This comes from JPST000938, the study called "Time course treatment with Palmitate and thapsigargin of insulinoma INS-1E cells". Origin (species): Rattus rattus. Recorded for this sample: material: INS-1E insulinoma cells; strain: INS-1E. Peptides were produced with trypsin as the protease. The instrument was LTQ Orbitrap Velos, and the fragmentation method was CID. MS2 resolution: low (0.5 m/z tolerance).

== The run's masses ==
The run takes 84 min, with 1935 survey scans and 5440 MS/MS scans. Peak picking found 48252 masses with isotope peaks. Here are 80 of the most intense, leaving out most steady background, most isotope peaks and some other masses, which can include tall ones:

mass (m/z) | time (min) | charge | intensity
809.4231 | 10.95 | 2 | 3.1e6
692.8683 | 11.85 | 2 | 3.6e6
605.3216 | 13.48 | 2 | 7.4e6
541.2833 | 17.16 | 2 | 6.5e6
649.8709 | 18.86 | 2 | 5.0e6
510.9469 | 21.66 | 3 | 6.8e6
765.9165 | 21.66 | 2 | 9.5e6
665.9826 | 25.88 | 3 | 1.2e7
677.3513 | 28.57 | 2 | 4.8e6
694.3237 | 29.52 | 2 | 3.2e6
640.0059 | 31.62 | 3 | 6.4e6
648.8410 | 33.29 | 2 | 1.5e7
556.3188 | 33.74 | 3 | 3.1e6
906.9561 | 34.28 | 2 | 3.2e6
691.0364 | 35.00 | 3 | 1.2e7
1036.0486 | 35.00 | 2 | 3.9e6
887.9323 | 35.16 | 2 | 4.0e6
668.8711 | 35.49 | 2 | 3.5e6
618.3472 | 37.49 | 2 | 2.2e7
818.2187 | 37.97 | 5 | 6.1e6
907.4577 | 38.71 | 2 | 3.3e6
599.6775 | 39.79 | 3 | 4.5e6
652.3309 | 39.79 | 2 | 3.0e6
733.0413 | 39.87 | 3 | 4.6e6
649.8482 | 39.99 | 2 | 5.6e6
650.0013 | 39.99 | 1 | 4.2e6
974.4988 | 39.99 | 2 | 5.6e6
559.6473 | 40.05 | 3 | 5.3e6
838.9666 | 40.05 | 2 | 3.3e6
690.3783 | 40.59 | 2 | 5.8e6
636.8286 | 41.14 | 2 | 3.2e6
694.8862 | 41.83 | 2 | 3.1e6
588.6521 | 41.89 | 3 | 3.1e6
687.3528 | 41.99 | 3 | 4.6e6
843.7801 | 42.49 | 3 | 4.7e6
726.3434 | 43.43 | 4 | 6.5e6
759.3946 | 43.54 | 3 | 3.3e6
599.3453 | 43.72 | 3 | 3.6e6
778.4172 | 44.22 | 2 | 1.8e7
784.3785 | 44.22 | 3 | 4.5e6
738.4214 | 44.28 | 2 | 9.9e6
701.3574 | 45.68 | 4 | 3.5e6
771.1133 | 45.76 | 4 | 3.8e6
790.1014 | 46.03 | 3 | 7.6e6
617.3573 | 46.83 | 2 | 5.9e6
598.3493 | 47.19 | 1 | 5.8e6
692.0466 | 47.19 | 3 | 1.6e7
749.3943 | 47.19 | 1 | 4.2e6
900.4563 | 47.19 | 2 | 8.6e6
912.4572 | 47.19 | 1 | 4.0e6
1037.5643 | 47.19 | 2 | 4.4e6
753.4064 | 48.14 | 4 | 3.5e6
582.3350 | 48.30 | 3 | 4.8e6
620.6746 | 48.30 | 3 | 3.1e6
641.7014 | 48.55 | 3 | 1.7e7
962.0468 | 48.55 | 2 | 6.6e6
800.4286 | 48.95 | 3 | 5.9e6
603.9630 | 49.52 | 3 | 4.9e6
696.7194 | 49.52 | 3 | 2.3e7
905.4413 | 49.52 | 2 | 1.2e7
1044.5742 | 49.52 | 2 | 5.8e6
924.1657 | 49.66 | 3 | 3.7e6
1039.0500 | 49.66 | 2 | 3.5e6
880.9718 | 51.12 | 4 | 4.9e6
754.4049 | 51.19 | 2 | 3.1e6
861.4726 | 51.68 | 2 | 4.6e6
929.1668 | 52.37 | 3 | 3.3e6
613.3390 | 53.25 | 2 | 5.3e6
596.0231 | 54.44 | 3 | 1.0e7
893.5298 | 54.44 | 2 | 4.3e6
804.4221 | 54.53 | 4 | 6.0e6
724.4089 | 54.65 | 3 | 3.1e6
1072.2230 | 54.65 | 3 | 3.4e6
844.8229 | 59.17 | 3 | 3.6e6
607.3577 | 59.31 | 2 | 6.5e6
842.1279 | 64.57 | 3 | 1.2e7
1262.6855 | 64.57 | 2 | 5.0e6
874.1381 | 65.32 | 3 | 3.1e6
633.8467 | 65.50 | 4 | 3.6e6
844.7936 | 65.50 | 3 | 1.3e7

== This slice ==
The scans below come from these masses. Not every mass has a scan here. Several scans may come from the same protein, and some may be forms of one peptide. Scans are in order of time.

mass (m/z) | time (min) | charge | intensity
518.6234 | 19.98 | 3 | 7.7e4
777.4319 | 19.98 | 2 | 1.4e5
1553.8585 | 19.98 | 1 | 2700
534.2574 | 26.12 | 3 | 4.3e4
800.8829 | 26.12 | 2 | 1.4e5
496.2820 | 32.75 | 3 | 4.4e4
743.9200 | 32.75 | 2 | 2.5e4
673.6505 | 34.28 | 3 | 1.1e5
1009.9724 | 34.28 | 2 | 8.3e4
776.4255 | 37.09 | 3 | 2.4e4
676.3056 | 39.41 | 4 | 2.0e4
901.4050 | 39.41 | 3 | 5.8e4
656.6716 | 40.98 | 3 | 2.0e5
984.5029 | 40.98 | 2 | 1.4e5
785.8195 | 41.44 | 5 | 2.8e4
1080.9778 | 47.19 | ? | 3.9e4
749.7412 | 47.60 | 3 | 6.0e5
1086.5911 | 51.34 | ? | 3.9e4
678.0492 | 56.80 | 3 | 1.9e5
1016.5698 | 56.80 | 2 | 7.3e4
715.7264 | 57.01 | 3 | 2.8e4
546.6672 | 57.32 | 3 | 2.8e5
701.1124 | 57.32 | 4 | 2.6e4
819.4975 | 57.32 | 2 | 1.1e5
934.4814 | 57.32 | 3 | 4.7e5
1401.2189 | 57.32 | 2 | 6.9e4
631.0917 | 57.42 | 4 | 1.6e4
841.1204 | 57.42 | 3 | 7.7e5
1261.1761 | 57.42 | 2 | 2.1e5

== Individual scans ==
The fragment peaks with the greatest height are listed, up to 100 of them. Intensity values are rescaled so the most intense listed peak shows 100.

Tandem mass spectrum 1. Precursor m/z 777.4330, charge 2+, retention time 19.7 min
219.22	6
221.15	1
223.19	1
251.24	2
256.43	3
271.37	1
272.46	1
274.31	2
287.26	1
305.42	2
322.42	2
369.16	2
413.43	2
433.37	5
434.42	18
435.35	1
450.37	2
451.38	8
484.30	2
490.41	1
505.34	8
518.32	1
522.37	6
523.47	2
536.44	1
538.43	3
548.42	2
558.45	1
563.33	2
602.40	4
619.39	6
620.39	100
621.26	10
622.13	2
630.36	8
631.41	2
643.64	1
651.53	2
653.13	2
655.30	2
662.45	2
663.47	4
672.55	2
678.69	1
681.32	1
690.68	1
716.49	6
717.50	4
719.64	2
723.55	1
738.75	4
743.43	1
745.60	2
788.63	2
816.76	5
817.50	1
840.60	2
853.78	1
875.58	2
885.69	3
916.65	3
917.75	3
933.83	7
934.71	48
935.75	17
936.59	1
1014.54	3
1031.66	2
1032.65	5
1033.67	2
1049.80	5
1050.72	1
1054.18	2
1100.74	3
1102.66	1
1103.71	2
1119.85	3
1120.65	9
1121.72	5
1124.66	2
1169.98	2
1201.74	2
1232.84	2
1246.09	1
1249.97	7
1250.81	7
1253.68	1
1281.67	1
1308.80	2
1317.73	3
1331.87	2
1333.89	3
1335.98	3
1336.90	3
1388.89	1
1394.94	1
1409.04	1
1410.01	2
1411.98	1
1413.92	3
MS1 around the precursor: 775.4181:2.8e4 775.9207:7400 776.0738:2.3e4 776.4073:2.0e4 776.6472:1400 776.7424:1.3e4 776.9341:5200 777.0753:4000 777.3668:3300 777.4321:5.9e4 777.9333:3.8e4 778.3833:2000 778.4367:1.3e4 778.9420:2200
Best match: [iTRAQ8plex]-EADPVSEAK[iTRAQ8plex]
Reliability: almost certain, 99%
Other contenders: none
From: Formin-binding protein 4 (Fnbp4, A6HN70, Rattus norvegicus)
Fragment ions: 620.39 -> b3, 934.71 -> y6, 434.42 -> b1, 935.75 -> y6 iso1, 621.26 -> b3 iso1, 1120.65 -> y8, 451.38 -> y1, 505.34 -> b2, 522.37 -> y2, 816.76 -> b5, 433.37 -> y1-H2O, 1049.80 -> y7, 1121.72 -> y8 iso1, 738.75 -> y4, 602.40 -> b3-H2O, 885.69 -> b6-H2O, 916.65 -> y6-H2O, 1014.54 -> b7-H2O, 1031.66 -> y7-H2O, 523.47 -> y2 iso1, 1050.72 -> y7 iso1, 435.35 -> b1 iso1

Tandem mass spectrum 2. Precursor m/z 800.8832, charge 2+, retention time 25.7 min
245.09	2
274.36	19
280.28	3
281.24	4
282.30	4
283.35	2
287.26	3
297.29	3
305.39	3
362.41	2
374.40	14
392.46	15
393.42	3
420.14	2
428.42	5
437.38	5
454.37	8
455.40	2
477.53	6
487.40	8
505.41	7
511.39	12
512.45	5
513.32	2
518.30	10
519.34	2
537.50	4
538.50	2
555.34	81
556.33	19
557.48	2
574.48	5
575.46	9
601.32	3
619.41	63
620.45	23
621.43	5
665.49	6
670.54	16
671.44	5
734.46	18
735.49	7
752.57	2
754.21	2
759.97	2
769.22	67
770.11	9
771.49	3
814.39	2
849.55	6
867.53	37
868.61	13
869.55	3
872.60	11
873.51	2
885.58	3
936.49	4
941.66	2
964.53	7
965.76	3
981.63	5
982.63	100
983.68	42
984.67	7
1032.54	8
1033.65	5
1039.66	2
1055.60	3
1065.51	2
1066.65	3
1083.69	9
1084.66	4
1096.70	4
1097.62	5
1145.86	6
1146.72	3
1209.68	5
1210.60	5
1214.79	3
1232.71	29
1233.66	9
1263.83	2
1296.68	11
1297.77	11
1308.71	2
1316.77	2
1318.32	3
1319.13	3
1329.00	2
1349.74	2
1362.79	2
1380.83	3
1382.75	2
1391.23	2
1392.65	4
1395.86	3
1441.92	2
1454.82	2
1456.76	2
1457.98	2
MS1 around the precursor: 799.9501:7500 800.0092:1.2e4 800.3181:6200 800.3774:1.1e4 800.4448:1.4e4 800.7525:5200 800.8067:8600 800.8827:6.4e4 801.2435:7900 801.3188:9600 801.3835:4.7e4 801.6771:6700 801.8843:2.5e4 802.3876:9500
Best match: [iTRAQ8plex]-SLC[Carbamidomethyl]SDDTPM[Oxidation]VR
Reliability: almost certain, 99%
Other contenders: none
From: Serine/threonine-protein phosphatase 2A 65 kDa regulatory subunit A beta isoform (Ppp2r1b, Q4QQT4, Rattus norvegicus)
Fragment ions: 982.63 -> b6, 619.41 -> y5, 983.68 -> b6 iso1, 867.53 -> b5, 620.45 -> y5 iso1, 274.36 -> y2, 734.46 -> y6 or b4-H2O, 392.46 -> b1, 868.61 -> b5 iso1, 518.30 -> y4, 1083.69 -> b7, 487.40 -> b2-H2O, 964.53 -> b6-H2O, 505.41 -> b2, 665.49 -> b3, 477.53 -> a2, 1209.68 -> y10, 1210.60 -> y10 iso1, 1084.66 -> b7 iso1, 936.49 -> y8, 1096.70 -> y9, 1055.60 -> a7, 393.42 -> b1 iso1, 752.57 -> b4, 519.34 -> y4 iso1

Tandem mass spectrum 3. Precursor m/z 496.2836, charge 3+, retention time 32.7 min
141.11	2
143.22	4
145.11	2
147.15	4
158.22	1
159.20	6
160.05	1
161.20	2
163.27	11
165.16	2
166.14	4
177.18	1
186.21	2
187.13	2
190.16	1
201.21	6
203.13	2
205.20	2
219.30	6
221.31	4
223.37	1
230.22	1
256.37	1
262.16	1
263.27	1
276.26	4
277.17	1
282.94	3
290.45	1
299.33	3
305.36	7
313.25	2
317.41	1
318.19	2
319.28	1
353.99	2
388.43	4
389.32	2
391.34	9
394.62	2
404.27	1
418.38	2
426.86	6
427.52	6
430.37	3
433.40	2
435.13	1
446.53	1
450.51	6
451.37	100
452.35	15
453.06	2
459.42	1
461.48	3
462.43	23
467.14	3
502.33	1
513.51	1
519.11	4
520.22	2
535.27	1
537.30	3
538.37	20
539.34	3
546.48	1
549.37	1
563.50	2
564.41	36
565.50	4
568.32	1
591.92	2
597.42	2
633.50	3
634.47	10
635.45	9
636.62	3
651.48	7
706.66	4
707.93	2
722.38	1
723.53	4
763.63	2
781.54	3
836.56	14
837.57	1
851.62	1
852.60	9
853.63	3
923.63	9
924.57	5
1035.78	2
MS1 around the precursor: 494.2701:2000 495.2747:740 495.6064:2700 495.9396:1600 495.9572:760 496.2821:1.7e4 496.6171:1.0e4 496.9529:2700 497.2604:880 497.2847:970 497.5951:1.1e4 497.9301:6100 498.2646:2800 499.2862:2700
Best match: [iTRAQ8plex]-DDVM[Oxidation]AALK[iTRAQ8plex]
Reliability: almost certain, 99%
Other contenders: none
From: tRNA wybutosine-synthesizing protein 3 homolog (Tyw3, D3ZHR8, Rattus norvegicus)
Fragment ions: 451.37 -> y1, 564.41 -> y2, 462.43 -> b6++, 452.35 -> y1 iso1, 836.56 -> y5-NH3, 634.47 -> b3, 923.63 -> b6, 391.34 -> b4++, 852.60 -> b5, 426.86 -> b5++, 924.57 -> b6 iso1, 519.11 -> b7++, 706.66 -> y4, 565.50 -> y2 iso1, 781.54 -> b4, 837.57 -> y5-NH3 iso1

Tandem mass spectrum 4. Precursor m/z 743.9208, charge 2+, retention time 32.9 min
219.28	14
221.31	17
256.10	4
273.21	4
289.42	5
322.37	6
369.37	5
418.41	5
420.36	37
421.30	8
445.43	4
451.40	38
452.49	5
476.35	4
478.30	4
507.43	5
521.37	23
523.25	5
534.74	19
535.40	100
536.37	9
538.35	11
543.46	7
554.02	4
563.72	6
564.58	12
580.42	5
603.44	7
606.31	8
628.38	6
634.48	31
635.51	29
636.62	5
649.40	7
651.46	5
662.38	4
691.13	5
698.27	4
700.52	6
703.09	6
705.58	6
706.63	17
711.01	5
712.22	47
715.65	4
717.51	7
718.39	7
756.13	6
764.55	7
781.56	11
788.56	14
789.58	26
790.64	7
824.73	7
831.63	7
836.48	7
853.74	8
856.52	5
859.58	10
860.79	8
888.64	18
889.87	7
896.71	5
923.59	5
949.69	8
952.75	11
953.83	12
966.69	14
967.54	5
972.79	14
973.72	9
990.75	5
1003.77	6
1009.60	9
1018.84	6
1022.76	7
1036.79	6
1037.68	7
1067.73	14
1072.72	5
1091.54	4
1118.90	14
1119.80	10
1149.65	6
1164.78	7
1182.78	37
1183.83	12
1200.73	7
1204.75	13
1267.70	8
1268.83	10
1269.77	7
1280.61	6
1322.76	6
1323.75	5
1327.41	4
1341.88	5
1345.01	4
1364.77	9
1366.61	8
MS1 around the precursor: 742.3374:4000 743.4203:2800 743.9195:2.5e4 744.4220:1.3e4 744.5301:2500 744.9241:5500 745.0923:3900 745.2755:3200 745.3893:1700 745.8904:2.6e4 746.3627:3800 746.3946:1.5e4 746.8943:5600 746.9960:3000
The same neutral mass as scan 3, in a different charge state and at about the same time. Recurring here: that scan's b3, b4, b6, y1, y2 and y4.
Best match: [iTRAQ8plex]-DDVM[Oxidation]AALK[iTRAQ8plex]
Reliability: almost certain, 99%
Other contenders: none
From: tRNA wybutosine-synthesizing protein 3 homolog (Tyw3, D3ZHR8, Rattus norvegicus)
Fragment ions: 535.40 -> b2, 451.40 -> y1, 420.36 -> b1, 634.48 -> b3, 635.51 -> y3, 534.74 -> y7++, 706.63 -> y4, 1067.73 -> y7, 564.58 -> y2, 781.56 -> b4, 952.75 -> y6, 536.37 -> b2 iso1, 853.74 -> y5, 606.31 -> a3, 421.30 -> b1 iso1, 1036.79 -> b7, 636.62 -> y3 iso1, 507.43 -> a2, 452.49 -> y1 iso1, 923.59 -> b6

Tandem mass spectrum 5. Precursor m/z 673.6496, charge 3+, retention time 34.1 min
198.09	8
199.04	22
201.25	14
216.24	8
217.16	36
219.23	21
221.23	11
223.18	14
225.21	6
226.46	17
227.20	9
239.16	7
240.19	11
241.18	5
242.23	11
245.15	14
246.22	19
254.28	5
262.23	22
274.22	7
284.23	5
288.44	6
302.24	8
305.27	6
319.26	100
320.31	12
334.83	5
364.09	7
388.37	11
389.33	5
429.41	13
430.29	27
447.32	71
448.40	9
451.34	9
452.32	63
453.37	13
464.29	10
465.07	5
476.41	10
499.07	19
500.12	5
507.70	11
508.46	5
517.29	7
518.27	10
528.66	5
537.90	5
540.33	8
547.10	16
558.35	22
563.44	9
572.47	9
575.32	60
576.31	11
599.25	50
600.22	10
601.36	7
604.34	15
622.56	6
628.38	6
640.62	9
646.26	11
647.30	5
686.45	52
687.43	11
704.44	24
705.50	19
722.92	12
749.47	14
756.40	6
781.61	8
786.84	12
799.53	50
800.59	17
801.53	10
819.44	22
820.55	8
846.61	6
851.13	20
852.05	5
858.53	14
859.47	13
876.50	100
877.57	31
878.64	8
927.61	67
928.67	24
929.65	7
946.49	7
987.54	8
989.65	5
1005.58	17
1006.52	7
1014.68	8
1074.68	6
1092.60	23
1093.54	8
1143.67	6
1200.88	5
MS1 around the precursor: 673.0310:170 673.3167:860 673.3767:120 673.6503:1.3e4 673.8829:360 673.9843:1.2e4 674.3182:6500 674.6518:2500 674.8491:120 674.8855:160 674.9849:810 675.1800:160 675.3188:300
Best match: [iTRAQ8plex]-M[Oxidation]FSLQSEGDEQQGSR
Reliability: almost certain, 99%
Other contenders: none
From: F-box only protein 4 (Fbxo4, A6KGC3, Rattus norvegicus)
Fragment ions: 319.26 -> y3, 876.50 -> y8, 447.32 -> y4, 927.61 -> b5, 452.32 -> b1, 575.32 -> y5, 686.45 -> b3, 799.53 -> b4, 877.57 -> y8 iso1, 704.44 -> y6, 928.67 -> b5 iso1, 1092.60 -> y10, 558.35 -> y5-NH3, 819.44 -> y7, 262.23 -> y2, 851.13 -> b12++, 800.59 -> b4 iso1, 1005.58 -> y9, 547.10 -> y10++, 453.37 -> b1 iso1, 722.92 -> b10++, 576.31 -> y5 iso1, 448.40 -> y4 iso1, 572.47 -> b7++, 563.44 -> b7-H2O++, 302.24 -> y3-NH3, 1093.54 -> y10 iso1, 987.54 -> y9-H2O, 820.55 -> y7 iso1, 1014.68 -> b6, 1006.52 -> y9 iso1, 1143.67 -> b7

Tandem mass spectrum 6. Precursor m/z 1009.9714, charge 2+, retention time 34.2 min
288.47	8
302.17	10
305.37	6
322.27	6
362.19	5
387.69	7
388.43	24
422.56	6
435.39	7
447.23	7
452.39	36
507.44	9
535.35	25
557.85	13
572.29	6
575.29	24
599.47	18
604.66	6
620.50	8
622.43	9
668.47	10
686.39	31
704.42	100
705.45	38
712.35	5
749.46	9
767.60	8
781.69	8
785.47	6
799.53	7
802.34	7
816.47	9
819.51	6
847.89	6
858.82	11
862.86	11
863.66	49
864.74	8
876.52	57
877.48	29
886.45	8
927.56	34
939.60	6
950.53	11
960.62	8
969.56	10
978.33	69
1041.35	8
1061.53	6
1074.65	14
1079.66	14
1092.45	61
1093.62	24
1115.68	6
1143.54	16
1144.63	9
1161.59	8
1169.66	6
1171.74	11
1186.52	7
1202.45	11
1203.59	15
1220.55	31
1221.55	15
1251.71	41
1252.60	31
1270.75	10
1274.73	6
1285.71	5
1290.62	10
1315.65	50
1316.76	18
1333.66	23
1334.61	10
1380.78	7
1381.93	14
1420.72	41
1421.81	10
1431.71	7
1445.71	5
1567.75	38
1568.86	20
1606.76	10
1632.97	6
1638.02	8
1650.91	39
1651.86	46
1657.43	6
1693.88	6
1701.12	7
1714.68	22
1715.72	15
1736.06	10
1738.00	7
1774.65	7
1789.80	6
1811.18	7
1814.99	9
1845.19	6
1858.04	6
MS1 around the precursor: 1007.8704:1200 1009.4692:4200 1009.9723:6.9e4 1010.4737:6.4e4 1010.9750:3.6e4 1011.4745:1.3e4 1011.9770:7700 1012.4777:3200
The same neutral mass as scan 5, at another charge and at about the same time. Shared peaks include that scan's b5, b7, y4, y5, y6, y7, y8 and y10.
Best match: [iTRAQ8plex]-M[Oxidation]FSLQSEGDEQQGSR
Reliability: almost certain, 99%
Other contenders: none
From: F-box only protein 4 (Fbxo4, A6KGC3, Rattus norvegicus)
Fragment ions: 704.42 -> y6, 1092.45 -> y10, 876.52 -> y8, 1315.65 -> b9, 1420.72 -> y13, 705.45 -> y6 iso1, 1567.75 -> y14, 452.39 -> b1, 927.56 -> b5, 686.39 -> b3, 1220.55 -> y11, 877.48 -> y8 iso1, 1093.62 -> y10 iso1, 575.29 -> y5, 1333.66 -> y12, 1568.86 -> y14 iso1, 1316.76 -> b9 iso1, 599.47 -> b2, 1143.54 -> b7, 1221.55 -> y11 iso1, 1203.59 -> y11-NH3, 302.17 -> y3-NH3, 1334.61 -> y12 iso1, 1421.81 -> y13 iso1, 668.47 -> b3-H2O, 1144.63 -> b7 iso1, 802.34 -> y7-NH3, 799.53 -> b4, 447.23 -> y4, 819.51 -> y7, 1115.68 -> a7

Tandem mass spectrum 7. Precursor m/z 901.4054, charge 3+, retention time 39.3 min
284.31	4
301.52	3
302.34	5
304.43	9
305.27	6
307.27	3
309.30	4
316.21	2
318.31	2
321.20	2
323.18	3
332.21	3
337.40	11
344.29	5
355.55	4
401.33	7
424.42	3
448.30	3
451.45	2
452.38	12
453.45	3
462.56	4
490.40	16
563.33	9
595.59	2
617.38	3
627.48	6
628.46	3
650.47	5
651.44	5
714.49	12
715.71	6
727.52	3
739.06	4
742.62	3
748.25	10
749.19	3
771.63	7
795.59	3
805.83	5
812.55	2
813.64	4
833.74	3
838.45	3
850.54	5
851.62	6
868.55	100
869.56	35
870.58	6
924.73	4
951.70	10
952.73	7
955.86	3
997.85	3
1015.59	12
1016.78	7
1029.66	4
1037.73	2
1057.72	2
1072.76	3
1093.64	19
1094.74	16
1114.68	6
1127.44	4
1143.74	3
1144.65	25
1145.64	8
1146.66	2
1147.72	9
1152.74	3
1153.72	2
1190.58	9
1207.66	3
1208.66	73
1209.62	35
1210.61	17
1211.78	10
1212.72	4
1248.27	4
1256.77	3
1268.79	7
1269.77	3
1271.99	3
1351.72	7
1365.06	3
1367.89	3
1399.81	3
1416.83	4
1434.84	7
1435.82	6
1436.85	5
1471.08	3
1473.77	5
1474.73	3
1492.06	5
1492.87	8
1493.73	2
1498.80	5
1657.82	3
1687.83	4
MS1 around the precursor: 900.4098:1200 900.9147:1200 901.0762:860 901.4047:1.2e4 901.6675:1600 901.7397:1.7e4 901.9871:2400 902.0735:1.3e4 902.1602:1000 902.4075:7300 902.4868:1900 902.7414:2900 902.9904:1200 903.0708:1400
Best match: [iTRAQ8plex]-M[Oxidation]FDYTDDPEGPVM[Oxidation]PGSHSVER
Reliability: almost certain, 99%
Other contenders: none
From: Nuclear cap-binding protein subunit 1 (Ncbp1, Q56A27, Rattus norvegicus)
Fragment ions: 868.55 -> y8, 1208.66 -> b7, 1209.62 -> b7 iso1, 869.56 -> y8 iso1, 1093.64 -> b6, 1094.74 -> b6 iso1, 490.40 -> y4, 452.38 -> b1, 714.49 -> y6 or b3, 1015.59 -> y9, 748.25 -> y14++, 304.43 -> y2, 1190.58 -> b7-H2O, 1016.78 -> y9 iso1, 771.63 -> y7, 1434.84 -> b9, 1268.79 -> y12, 1435.82 -> b9 iso1, 1114.68 -> y10, 627.48 -> y5, 850.54 -> y8-H2O, 1473.77 -> b10-H2O, 1687.83 -> b12, 1269.77 -> y12 iso1, 453.45 -> b1 iso1, 628.46 -> y5 iso1, 1474.73 -> b10-H2O iso1, 424.42 -> a1

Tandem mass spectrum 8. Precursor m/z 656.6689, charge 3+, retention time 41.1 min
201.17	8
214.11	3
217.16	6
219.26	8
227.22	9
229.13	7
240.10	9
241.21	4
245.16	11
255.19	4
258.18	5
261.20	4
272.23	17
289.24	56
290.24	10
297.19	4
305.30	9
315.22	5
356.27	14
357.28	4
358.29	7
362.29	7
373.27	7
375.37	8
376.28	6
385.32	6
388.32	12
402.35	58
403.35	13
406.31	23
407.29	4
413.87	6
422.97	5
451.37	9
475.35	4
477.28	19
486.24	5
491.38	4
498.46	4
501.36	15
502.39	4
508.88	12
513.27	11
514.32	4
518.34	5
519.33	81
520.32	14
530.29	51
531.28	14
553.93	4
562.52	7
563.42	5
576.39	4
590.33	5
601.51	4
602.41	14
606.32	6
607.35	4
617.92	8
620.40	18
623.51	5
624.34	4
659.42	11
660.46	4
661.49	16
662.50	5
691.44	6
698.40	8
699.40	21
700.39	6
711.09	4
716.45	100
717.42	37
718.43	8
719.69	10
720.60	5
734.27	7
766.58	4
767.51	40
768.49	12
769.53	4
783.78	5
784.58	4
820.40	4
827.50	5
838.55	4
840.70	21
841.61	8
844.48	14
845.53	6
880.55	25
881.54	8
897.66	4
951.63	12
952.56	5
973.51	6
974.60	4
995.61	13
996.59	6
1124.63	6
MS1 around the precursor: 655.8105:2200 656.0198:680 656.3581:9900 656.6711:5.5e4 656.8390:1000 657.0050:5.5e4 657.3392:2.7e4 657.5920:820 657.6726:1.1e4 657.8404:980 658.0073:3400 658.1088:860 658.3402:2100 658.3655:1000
Best match: [iTRAQ8plex]-TITM[Oxidation]LDEQGEQLNR
Reliability: almost certain, 99%
Other contenders: none
From: Synaptosomal-associated protein 23 (Snap23, O70377, Rattus norvegicus)
Fragment ions: 716.45 -> y6, 519.33 -> b2, 402.35 -> y3, 289.24 -> y2, 530.29 -> y4, 767.51 -> b4, 717.42 -> y6 iso1, 880.55 -> b5, 406.31 -> b1, 699.40 -> y6-NH3, 840.70 -> b12++, 620.40 -> b3, 272.23 -> y2-NH3, 501.36 -> b2-H2O, 844.48 -> y7, 531.28 -> y4 iso1, 602.41 -> b3-H2O, 520.32 -> b2 iso1, 403.35 -> y3 iso1, 995.61 -> b6, 768.49 -> b4 iso1, 659.42 -> y5, 513.27 -> y4-NH3, 881.54 -> b5 iso1, 698.40 -> y6-H2O, 700.39 -> y6-NH3 iso1, 845.53 -> y7 iso1, 996.59 -> b6 iso1, 973.51 -> y8, 1124.63 -> b7, 660.46 -> y5 iso1, 491.38 -> a2, 514.32 -> y4-NH3 iso1, 502.39 -> b2-H2O iso1, 601.51 -> y10++, 974.60 -> y8 iso1, 407.29 -> b1 iso1

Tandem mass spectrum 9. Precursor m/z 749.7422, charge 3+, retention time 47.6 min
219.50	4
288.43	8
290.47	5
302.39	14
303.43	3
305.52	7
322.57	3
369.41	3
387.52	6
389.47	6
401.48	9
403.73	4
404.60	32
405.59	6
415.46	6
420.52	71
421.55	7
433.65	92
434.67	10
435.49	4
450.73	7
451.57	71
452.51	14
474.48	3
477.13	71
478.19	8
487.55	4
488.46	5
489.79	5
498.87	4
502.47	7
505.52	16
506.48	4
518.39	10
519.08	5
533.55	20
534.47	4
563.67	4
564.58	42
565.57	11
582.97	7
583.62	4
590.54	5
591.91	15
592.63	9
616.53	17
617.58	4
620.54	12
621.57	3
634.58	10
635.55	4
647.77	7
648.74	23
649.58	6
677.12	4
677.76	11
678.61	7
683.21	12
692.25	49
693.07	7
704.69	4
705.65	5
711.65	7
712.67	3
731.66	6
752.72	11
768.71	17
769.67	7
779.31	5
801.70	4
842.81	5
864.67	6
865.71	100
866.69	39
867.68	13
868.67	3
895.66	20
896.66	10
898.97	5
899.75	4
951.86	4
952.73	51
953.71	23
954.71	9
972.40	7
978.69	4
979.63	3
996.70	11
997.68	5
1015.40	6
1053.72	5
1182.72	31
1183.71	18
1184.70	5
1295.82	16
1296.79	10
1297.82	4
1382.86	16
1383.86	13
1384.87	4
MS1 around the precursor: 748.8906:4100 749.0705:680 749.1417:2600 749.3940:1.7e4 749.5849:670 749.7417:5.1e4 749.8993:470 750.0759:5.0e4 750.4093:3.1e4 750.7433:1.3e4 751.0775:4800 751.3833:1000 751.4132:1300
Best match: [iTRAQ8plex]-VTN[Deamidated]GAFTGEISPGM[Oxidation]IK[iTRAQ8plex]
Reliability: more likely than not, 65%
Other contenders: [iTRAQ8plex]-VTN[Deamidated]GAFTGEISP[Oxidation]GMIK[iTRAQ8plex] (less likely, 30%)
The peaks do not settle the modification site.
From: Triosephosphate isomerase (Tpi1, P48500, Rattus norvegicus)
Fragment ions for the leading candidate: 865.71 -> y5, 433.65 -> y5++, 451.57 -> y1, 477.13 -> y6++, 952.73 -> y6, 692.25 -> b11++, 564.58 -> y2, 866.69 -> y5 iso1, 404.60 -> b1, 1182.72 -> b9, 953.71 -> y6 iso1, 648.74 -> b10++, 533.55 -> y7++, 895.66 -> b6, 1183.71 -> b9 iso1, 768.71 -> y4, 505.52 -> b2, 1382.86 -> b11, 1295.82 -> b10, 591.91 -> b9++, 452.51 -> y1 iso1, 1383.86 -> b11 iso1, 620.54 -> b3, 683.21 -> b11-H2O++, 996.70 -> b7, 565.57 -> y2 iso1, 1296.79 -> b10 iso1, 518.39 -> b8-H2O++, 896.66 -> b6 iso1, 711.65 -> y3, 769.67 -> y4 iso1, 405.59 -> b1 iso1, 1053.72 -> b8, 997.68 -> b7 iso1, 677.12 -> y10++, 487.55 -> b2-H2O, 978.69 -> b7-H2O, 506.48 -> b2 iso1, 712.67 -> y3 iso1, 621.57 -> b3 iso1

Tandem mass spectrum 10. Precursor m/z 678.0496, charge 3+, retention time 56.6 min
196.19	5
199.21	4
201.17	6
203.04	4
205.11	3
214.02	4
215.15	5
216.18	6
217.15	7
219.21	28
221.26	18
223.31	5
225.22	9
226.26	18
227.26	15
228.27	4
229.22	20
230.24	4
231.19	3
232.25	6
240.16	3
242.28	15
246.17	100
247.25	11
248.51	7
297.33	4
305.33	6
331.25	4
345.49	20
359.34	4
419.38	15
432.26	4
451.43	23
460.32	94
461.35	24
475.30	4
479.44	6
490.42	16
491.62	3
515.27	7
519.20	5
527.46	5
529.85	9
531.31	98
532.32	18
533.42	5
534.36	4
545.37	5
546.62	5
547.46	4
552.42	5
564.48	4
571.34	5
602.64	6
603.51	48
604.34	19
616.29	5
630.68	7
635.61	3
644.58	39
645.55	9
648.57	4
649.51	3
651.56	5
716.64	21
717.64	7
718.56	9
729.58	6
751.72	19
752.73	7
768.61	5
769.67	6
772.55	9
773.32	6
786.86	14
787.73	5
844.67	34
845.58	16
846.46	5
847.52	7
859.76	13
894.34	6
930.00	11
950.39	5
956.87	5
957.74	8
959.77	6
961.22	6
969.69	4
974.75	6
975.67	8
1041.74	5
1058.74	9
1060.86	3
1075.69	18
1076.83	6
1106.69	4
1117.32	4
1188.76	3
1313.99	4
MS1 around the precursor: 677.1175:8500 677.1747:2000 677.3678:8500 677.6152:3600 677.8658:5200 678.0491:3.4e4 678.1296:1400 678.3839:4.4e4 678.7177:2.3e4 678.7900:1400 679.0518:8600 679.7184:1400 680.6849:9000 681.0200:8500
Best match: [iTRAQ8plex]-NALLQLTDSQIADVAR
Reliability: almost certain, 99%
Other contenders: none
From: U5 small nuclear ribonucleoprotein 200 kDa helicase (Snrnp200, F1LNJ2, Rattus norvegicus)
Fragment ions: 246.17 -> y2, 531.31 -> y5, 460.32 -> y4, 603.51 -> b3, 644.58 -> y6, 844.67 -> b5 or b13++, 461.35 -> y4 iso1, 716.64 -> b4, 345.49 -> y3, 229.22 -> y2-NH3, 751.72 -> b11++, 604.34 -> b3 iso1, 1075.69 -> y10, 532.32 -> y5 iso1, 490.42 -> b2, 419.38 -> b1, 859.76 -> y8, 930.00 -> b15++, 772.55 -> y7, 645.55 -> y6 iso1, 1058.74 -> b7, 957.74 -> b6, 717.64 -> b4 iso1, 1076.83 -> y10 iso1, 974.75 -> y9, 1041.74 -> b7-NH3, 1188.76 -> y11

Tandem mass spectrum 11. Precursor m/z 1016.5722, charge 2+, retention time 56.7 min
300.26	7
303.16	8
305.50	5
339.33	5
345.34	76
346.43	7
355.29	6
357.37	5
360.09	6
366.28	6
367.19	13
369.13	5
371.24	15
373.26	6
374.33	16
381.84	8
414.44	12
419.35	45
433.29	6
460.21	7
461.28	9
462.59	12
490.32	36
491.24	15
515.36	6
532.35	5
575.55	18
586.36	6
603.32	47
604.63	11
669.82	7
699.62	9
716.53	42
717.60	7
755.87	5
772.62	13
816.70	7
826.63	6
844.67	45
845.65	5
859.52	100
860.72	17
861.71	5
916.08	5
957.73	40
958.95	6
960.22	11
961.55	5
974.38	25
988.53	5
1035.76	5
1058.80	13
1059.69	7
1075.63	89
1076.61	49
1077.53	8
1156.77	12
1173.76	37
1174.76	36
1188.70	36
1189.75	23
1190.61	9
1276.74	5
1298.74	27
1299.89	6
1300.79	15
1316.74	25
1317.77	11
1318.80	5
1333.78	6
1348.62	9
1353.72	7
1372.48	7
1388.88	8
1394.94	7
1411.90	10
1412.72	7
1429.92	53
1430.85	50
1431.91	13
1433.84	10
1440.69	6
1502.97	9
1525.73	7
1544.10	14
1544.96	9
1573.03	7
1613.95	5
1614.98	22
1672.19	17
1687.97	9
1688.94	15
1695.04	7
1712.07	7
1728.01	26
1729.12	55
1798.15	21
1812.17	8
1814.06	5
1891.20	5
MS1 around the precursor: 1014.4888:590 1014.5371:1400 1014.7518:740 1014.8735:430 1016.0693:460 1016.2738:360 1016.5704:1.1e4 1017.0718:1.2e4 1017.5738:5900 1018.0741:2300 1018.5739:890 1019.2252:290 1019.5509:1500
The same neutral mass as scan 10, at another charge and at about the same time. Shared peaks include scan 10's b6, b7, y3, y4, y7, y8, y10 and y11.
Best match: [iTRAQ8plex]-NALLQLTDSQIADVAR
Reliability: almost certain, 99%
Other contenders: none
From: U5 small nuclear ribonucleoprotein 200 kDa helicase (Snrnp200, F1LNJ2, Rattus norvegicus)
Fragment ions: 859.52 -> y8, 1075.63 -> y10, 345.34 -> y3, 1429.92 -> y13, 1430.85 -> y13 iso1, 1076.61 -> y10 iso1, 603.32 -> b3, 844.67 -> b5, 419.35 -> b1, 716.53 -> b4, 957.73 -> b6, 1173.76 -> b8, 1188.70 -> y11, 490.32 -> b2, 1298.74 -> y12-H2O, 1316.74 -> y12, 1189.75 -> y11 iso1, 575.55 -> a3, 860.72 -> y8 iso1, 491.24 -> b2 iso1, 1058.80 -> b7, 772.62 -> y7, 1156.77 -> b8-NH3, 1317.77 -> y12 iso1, 1411.90 -> y13-H2O, 699.62 -> b4-NH3, 1687.97 -> b13, 1388.88 -> b10, 1059.69 -> b7 iso1, 816.70 -> a5, 460.21 -> y4, 717.60 -> b4 iso1, 1573.03 -> b12, 826.63 -> b5-H2O, 1299.89 -> y12-H2O iso1, 845.65 -> b5 iso1, 1613.95 -> y15

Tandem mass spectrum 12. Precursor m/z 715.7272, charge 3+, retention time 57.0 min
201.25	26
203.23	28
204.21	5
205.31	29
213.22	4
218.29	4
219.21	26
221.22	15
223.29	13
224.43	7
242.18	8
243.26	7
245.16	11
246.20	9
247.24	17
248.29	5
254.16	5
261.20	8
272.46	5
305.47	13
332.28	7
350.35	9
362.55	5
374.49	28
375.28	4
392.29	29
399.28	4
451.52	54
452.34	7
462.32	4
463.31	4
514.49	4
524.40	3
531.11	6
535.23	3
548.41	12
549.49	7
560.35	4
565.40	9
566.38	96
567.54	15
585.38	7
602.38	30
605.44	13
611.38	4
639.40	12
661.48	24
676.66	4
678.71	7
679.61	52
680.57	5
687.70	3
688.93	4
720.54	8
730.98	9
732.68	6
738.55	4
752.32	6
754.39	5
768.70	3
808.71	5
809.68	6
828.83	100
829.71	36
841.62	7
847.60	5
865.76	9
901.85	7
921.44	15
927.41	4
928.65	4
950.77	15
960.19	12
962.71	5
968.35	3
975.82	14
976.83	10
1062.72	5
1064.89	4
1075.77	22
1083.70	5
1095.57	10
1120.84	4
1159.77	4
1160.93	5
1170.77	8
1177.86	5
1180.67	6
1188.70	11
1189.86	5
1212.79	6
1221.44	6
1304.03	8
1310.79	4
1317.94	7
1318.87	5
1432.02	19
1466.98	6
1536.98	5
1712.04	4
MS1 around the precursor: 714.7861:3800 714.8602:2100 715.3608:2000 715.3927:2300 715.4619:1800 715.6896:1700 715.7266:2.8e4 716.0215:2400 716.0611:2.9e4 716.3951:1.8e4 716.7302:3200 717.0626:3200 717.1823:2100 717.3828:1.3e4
Best match: [iTRAQ8plex]-SPLIIFSDC[Carbamidomethyl]ELDK[iTRAQ8plex]
Reliability: almost certain, 99%
Other contenders: none
From: 10-formyltetrahydrofolate dehydrogenase (Aldh1l2, A0A8I5ZRH3, Rattus norvegicus)
Fragment ions: 828.83 -> b5, 566.38 -> y2, 451.52 -> y1, 679.61 -> y3, 829.71 -> b5 iso1, 602.38 -> b3, 392.29 -> b1, 661.48 -> y3-H2O, 567.54 -> y2 iso1, 950.77 -> y5-H2O, 975.82 -> b6, 548.41 -> y2-H2O, 976.83 -> b6 iso1, 1170.77 -> y7, 1317.94 -> y8, 452.34 -> y1 iso1, 1466.98 -> b10, 1177.86 -> b8, 1083.70 -> y6, 680.57 -> y3 iso1, 808.71 -> y4, 1062.72 -> b7, 1318.87 -> y8 iso1, 1159.77 -> b8-H2O

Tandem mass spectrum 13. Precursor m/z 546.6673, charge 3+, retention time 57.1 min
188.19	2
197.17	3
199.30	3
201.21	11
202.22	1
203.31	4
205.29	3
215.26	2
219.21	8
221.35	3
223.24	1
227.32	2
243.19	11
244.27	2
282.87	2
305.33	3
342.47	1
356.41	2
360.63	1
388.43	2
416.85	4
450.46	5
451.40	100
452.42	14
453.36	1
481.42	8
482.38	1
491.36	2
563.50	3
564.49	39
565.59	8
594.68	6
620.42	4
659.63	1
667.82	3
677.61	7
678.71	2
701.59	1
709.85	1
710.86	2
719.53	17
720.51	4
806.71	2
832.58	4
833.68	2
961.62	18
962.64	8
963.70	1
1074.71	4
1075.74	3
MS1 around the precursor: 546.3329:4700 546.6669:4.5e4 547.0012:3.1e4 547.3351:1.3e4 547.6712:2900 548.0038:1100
Best match: [iTRAQ8plex]-ADEVLEILK[iTRAQ8plex]
Reliability: almost certain, 99%
Other contenders: none
From: U5 small nuclear ribonucleoprotein 200 kDa helicase (Snrnp200, F1LNJ2, Rattus norvegicus)
Fragment ions: 451.40 -> y1, 564.49 -> y2, 961.62 -> b6, 719.53 -> b4, 452.42 -> y1 iso1, 962.64 -> b6 iso1, 565.59 -> y2 iso1, 481.42 -> b6++, 677.61 -> y3, 594.68 -> b8++, 832.58 -> b5, 620.42 -> b3, 720.51 -> b4 iso1, 1074.71 -> b7, 416.85 -> b5++, 1075.74 -> b7 iso1, 806.71 -> y4, 678.71 -> y3 iso1, 833.68 -> b5 iso1

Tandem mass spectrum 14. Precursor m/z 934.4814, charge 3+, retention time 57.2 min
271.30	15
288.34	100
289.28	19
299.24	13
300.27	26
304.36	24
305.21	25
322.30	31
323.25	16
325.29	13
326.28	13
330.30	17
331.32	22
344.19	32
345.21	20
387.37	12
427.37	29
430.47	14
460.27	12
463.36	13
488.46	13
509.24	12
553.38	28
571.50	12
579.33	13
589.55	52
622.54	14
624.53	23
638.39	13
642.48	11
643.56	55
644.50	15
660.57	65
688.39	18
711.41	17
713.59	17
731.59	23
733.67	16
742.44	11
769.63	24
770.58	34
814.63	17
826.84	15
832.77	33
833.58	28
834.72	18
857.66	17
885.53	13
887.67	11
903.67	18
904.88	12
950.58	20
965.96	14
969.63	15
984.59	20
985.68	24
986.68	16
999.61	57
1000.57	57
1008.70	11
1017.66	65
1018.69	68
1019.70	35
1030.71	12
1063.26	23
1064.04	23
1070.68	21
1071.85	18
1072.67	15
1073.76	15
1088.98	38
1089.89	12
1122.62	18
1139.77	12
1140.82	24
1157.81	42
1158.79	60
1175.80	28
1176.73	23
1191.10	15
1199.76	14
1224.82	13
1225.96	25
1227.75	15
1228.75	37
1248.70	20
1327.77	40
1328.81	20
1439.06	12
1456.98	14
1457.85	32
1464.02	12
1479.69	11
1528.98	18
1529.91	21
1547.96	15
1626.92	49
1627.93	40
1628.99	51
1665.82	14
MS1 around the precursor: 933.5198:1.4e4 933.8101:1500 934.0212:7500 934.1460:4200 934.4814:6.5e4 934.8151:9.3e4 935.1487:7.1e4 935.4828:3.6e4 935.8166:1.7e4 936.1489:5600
Best match: [iTRAQ8plex]-GM[Oxidation]FLSQEDVEAVSANATAATTVLR
Reliability: almost certain, 99%
Other contenders: none
From: REST corepressor 1 (Predicted), isoform CRA_b (Rcor1_predicted, A6KBP7, Rattus norvegicus)
Fragment ions: 288.34 -> y2, 1017.66 -> y10, 660.57 -> y6, 643.56 -> y6-NH3, 589.55 -> y5, 1626.92 -> b12, 1157.81 -> b20++, 1627.93 -> b12 iso1, 1327.77 -> b9, 1228.75 -> b8, 832.77 -> y8, 1175.80 -> y12, 985.68 -> b16++, 769.63 -> b4, 731.59 -> y7, 1176.73 -> y12 iso1, 1328.81 -> b9 iso1, 984.59 -> b6, 903.67 -> y9, 713.59 -> y7-H2O, 857.66 -> b13++, 644.50 -> y6-NH3 iso1, 271.30 -> y2-NH3, 1456.98 -> b10 or y15-H2O, 488.46 -> y4, 387.37 -> y3, 571.50 -> y5-H2O

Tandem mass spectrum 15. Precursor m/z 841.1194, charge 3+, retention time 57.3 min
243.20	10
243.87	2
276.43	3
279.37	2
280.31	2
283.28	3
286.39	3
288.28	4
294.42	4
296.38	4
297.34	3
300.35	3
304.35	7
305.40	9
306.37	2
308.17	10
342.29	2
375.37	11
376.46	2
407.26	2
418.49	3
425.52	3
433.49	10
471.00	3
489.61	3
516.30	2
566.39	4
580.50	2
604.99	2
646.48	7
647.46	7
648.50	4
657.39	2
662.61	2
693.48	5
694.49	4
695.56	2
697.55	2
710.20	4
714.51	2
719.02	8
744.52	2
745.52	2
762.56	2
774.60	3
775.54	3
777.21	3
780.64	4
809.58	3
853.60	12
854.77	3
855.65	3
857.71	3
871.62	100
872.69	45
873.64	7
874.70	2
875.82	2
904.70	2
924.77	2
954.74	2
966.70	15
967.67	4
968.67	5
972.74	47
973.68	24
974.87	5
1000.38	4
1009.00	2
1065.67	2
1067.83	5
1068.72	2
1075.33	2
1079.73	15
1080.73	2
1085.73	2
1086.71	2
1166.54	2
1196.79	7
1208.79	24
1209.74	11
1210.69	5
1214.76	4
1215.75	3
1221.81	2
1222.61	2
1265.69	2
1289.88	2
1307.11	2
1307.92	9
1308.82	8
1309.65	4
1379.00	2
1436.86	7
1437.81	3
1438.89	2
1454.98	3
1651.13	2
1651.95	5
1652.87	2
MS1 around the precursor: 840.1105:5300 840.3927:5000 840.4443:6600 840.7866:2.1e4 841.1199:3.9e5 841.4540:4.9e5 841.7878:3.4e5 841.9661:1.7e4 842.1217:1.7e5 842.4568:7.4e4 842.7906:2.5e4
Best match: [iTRAQ8plex]-QFLSGELEVELTPQGTLAER
Reliability: almost certain, 99%
Other contenders: none
From: Succinyl-CoA:3-ketoacid coenzyme A transferase 1, mitochondrial (Oxct1, B2GV06, Rattus norvegicus)
Fragment ions: 871.62 -> y8, 972.74 -> y9, 872.69 -> y8 iso1, 1208.79 -> b8, 973.68 -> y9 iso1, 1079.73 -> b7, 966.70 -> b6, 853.60 -> y8-H2O, 1209.74 -> b8 iso1, 375.37 -> y3, 433.49 -> b1, 1307.92 -> b9, 719.02 -> b10++, 1308.82 -> b9 iso1, 304.35 -> y2, 1436.86 -> b10, 1196.79 -> y11-H2O, 646.48 -> y6, 1214.76 -> y11, 780.64 -> b4, 967.67 -> b6 iso1, 775.54 -> b11++, 1437.81 -> b10 iso1, 774.60 -> y7, 854.77 -> y8-H2O iso1, 1215.75 -> y11 iso1, 1085.73 -> y10, 1080.73 -> b7 iso1, 954.74 -> y9-H2O, 762.56 -> b4-H2O, 580.50 -> b2, 1289.88 -> b9-H2O, 1086.71 -> y10 iso1, 376.46 -> y3 iso1, 1651.13 -> b12

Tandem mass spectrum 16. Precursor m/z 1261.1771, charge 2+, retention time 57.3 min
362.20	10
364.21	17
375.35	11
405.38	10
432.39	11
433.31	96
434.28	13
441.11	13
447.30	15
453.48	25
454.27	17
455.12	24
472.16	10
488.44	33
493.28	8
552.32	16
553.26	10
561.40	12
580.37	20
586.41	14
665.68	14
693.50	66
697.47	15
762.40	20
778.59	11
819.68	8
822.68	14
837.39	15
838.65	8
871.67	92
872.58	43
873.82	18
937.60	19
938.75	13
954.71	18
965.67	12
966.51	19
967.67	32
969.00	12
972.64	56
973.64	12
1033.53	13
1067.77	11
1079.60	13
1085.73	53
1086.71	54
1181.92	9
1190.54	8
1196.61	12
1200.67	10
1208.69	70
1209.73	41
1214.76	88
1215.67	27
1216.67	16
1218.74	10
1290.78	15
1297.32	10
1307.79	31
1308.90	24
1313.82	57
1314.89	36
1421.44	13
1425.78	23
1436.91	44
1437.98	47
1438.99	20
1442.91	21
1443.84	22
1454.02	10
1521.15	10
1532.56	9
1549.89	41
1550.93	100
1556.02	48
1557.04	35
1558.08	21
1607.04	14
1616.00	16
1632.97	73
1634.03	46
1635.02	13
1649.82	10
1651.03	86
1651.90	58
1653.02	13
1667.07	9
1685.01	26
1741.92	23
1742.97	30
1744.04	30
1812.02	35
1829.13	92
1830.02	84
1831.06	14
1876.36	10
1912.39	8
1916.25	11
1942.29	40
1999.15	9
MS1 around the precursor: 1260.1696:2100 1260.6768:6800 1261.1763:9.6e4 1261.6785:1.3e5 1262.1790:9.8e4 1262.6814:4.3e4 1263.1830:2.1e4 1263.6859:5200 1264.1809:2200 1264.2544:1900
The same neutral mass as scan 15, at another charge and at about the same time. Shared peaks include that scan's b9, b10, b12, y3, y8, y9, y10 and y11.
Best match: [iTRAQ8plex]-QFLSGELEVELTPQGTLAER
Reliability: almost certain, 99%
Other contenders: none
From: Succinyl-CoA:3-ketoacid coenzyme A transferase 1, mitochondrial (Oxct1, B2GV06, Rattus norvegicus)
Fragment ions: 433.31 -> b1, 1829.13 -> y17, 871.67 -> y8, 1214.76 -> y11, 1651.03 -> b12, 1830.02 -> y17 iso1, 1632.97 -> b12-H2O, 1208.69 -> b8, 693.50 -> b3, 1651.90 -> b12 iso1, 1313.82 -> y12, 972.64 -> y9, 1085.73 -> y10, 1556.02 -> y14, 1437.98 -> b10 iso1, 1634.03 -> b12-H2O iso1, 1436.91 -> b10, 872.58 -> y8 iso1, 1209.73 -> b8 iso1, 1549.89 -> b11, 1942.29 -> y18, 1314.89 -> y12 iso1, 1557.04 -> y14 iso1, 488.44 -> y4, 1307.79 -> b9, 1742.97 -> y16 iso1, 1215.67 -> y11 iso1, 1685.01 -> y15, 1308.90 -> b9 iso1, 1425.78 -> y13-NH3, 1741.92 -> y16, 1443.84 -> y13 iso1, 1442.91 -> y13, 580.37 -> b2, 762.40 -> b4-H2O, 966.51 -> b6, 954.71 -> y9-H2O, 552.32 -> a2, 1290.78 -> b9-NH3, 837.39 -> b5, 665.68 -> a3, 1079.60 -> b7, 434.28 -> b1 iso1, 973.64 -> y9 iso1, 375.35 -> y3, 1916.25 -> b15-NH3, 778.59 -> y14++, 1067.77 -> y10-H2O, 405.38 -> a1, 1667.07 -> y15-H2O, 819.68 -> b5-H2O, 1190.54 -> b8-H2O

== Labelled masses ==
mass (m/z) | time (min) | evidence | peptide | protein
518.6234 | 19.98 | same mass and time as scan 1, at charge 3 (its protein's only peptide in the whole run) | [iTRAQ8plex]-EADPVSEAK[iTRAQ8plex] | Fnbp4 (rests on one peptide)
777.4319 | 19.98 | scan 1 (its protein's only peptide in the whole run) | [iTRAQ8plex]-EADPVSEAK[iTRAQ8plex] | Fnbp4 (rests on one peptide)
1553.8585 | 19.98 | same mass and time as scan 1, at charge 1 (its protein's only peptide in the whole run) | [iTRAQ8plex]-EADPVSEAK[iTRAQ8plex] | Fnbp4 (rests on one peptide)
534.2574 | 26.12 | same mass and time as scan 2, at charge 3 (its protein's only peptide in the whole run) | [iTRAQ8plex]-SLC[Carbamidomethyl]SDDTPM[Oxidation]VR | Ppp2r1b (rests on one peptide)
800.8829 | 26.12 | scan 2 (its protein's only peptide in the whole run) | [iTRAQ8plex]-SLC[Carbamidomethyl]SDDTPM[Oxidation]VR | Ppp2r1b (rests on one peptide)
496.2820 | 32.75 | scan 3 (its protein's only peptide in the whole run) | [iTRAQ8plex]-DDVM[Oxidation]AALK[iTRAQ8plex] | Tyw3 (rests on one peptide)
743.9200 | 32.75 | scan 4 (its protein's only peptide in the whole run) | [iTRAQ8plex]-DDVM[Oxidation]AALK[iTRAQ8plex] | Tyw3 (rests on one peptide)
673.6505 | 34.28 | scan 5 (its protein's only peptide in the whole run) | [iTRAQ8plex]-M[Oxidation]FSLQSEGDEQQGSR | Fbxo4 (rests on one peptide)
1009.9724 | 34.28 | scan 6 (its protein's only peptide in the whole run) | [iTRAQ8plex]-M[Oxidation]FSLQSEGDEQQGSR | Fbxo4 (rests on one peptide)
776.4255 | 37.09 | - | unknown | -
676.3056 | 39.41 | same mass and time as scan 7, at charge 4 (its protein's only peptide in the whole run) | [iTRAQ8plex]-M[Oxidation]FDYTDDPEGPVM[Oxidation]PGSHSVER | Ncbp1 (rests on one peptide)
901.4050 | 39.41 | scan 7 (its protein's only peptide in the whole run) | [iTRAQ8plex]-M[Oxidation]FDYTDDPEGPVM[Oxidation]PGSHSVER | Ncbp1 (rests on one peptide)
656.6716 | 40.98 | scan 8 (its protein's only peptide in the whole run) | [iTRAQ8plex]-TITM[Oxidation]LDEQGEQLNR | Snap23 (rests on one peptide)
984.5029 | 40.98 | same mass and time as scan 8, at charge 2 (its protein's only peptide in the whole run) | [iTRAQ8plex]-TITM[Oxidation]LDEQGEQLNR | Snap23 (rests on one peptide)
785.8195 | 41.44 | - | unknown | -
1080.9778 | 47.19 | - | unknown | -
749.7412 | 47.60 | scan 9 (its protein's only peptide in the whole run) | [iTRAQ8plex]-VTN[Deamidated]GAFTGEISPGM[Oxidation]IK[iTRAQ8plex] (site uncertain) | Tpi1 (rests on one peptide)
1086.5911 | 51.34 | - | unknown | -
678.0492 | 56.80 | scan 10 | [iTRAQ8plex]-NALLQLTDSQIADVAR | Snrnp200
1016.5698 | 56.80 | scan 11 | [iTRAQ8plex]-NALLQLTDSQIADVAR | Snrnp200
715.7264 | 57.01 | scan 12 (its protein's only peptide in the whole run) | [iTRAQ8plex]-SPLIIFSDC[Carbamidomethyl]ELDK[iTRAQ8plex] | Aldh1l2 (rests on one peptide)
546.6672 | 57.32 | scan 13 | [iTRAQ8plex]-ADEVLEILK[iTRAQ8plex] | Snrnp200
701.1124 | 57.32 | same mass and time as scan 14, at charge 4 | [iTRAQ8plex]-GM[Oxidation]FLSQEDVEAVSANATAATTVLR | REST corepressor 1 (Predicted), isoform CRA_b (A6KBP7)
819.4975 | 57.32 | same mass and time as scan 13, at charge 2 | [iTRAQ8plex]-ADEVLEILK[iTRAQ8plex] | Snrnp200
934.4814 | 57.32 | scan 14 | [iTRAQ8plex]-GM[Oxidation]FLSQEDVEAVSANATAATTVLR | REST corepressor 1 (Predicted), isoform CRA_b (A6KBP7)
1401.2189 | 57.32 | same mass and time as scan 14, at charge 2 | [iTRAQ8plex]-GM[Oxidation]FLSQEDVEAVSANATAATTVLR | REST corepressor 1 (Predicted), isoform CRA_b (A6KBP7)
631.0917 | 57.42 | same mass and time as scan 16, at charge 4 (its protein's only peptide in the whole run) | [iTRAQ8plex]-QFLSGELEVELTPQGTLAER | Oxct1 (rests on one peptide)
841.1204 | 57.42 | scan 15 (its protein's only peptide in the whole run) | [iTRAQ8plex]-QFLSGELEVELTPQGTLAER | Oxct1 (rests on one peptide)
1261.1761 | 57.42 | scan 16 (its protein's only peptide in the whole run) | [iTRAQ8plex]-QFLSGELEVELTPQGTLAER | Oxct1 (rests on one peptide)

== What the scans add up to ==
- Scans 10, 11 and 13: 2 peptides of U5 small nuclear ribonucleoprotein 200 kDa helicase (Snrnp200, F1LNJ2, Rattus norvegicus). These scans cover residues 286-294 and 1997-2012 of its 2139 residues.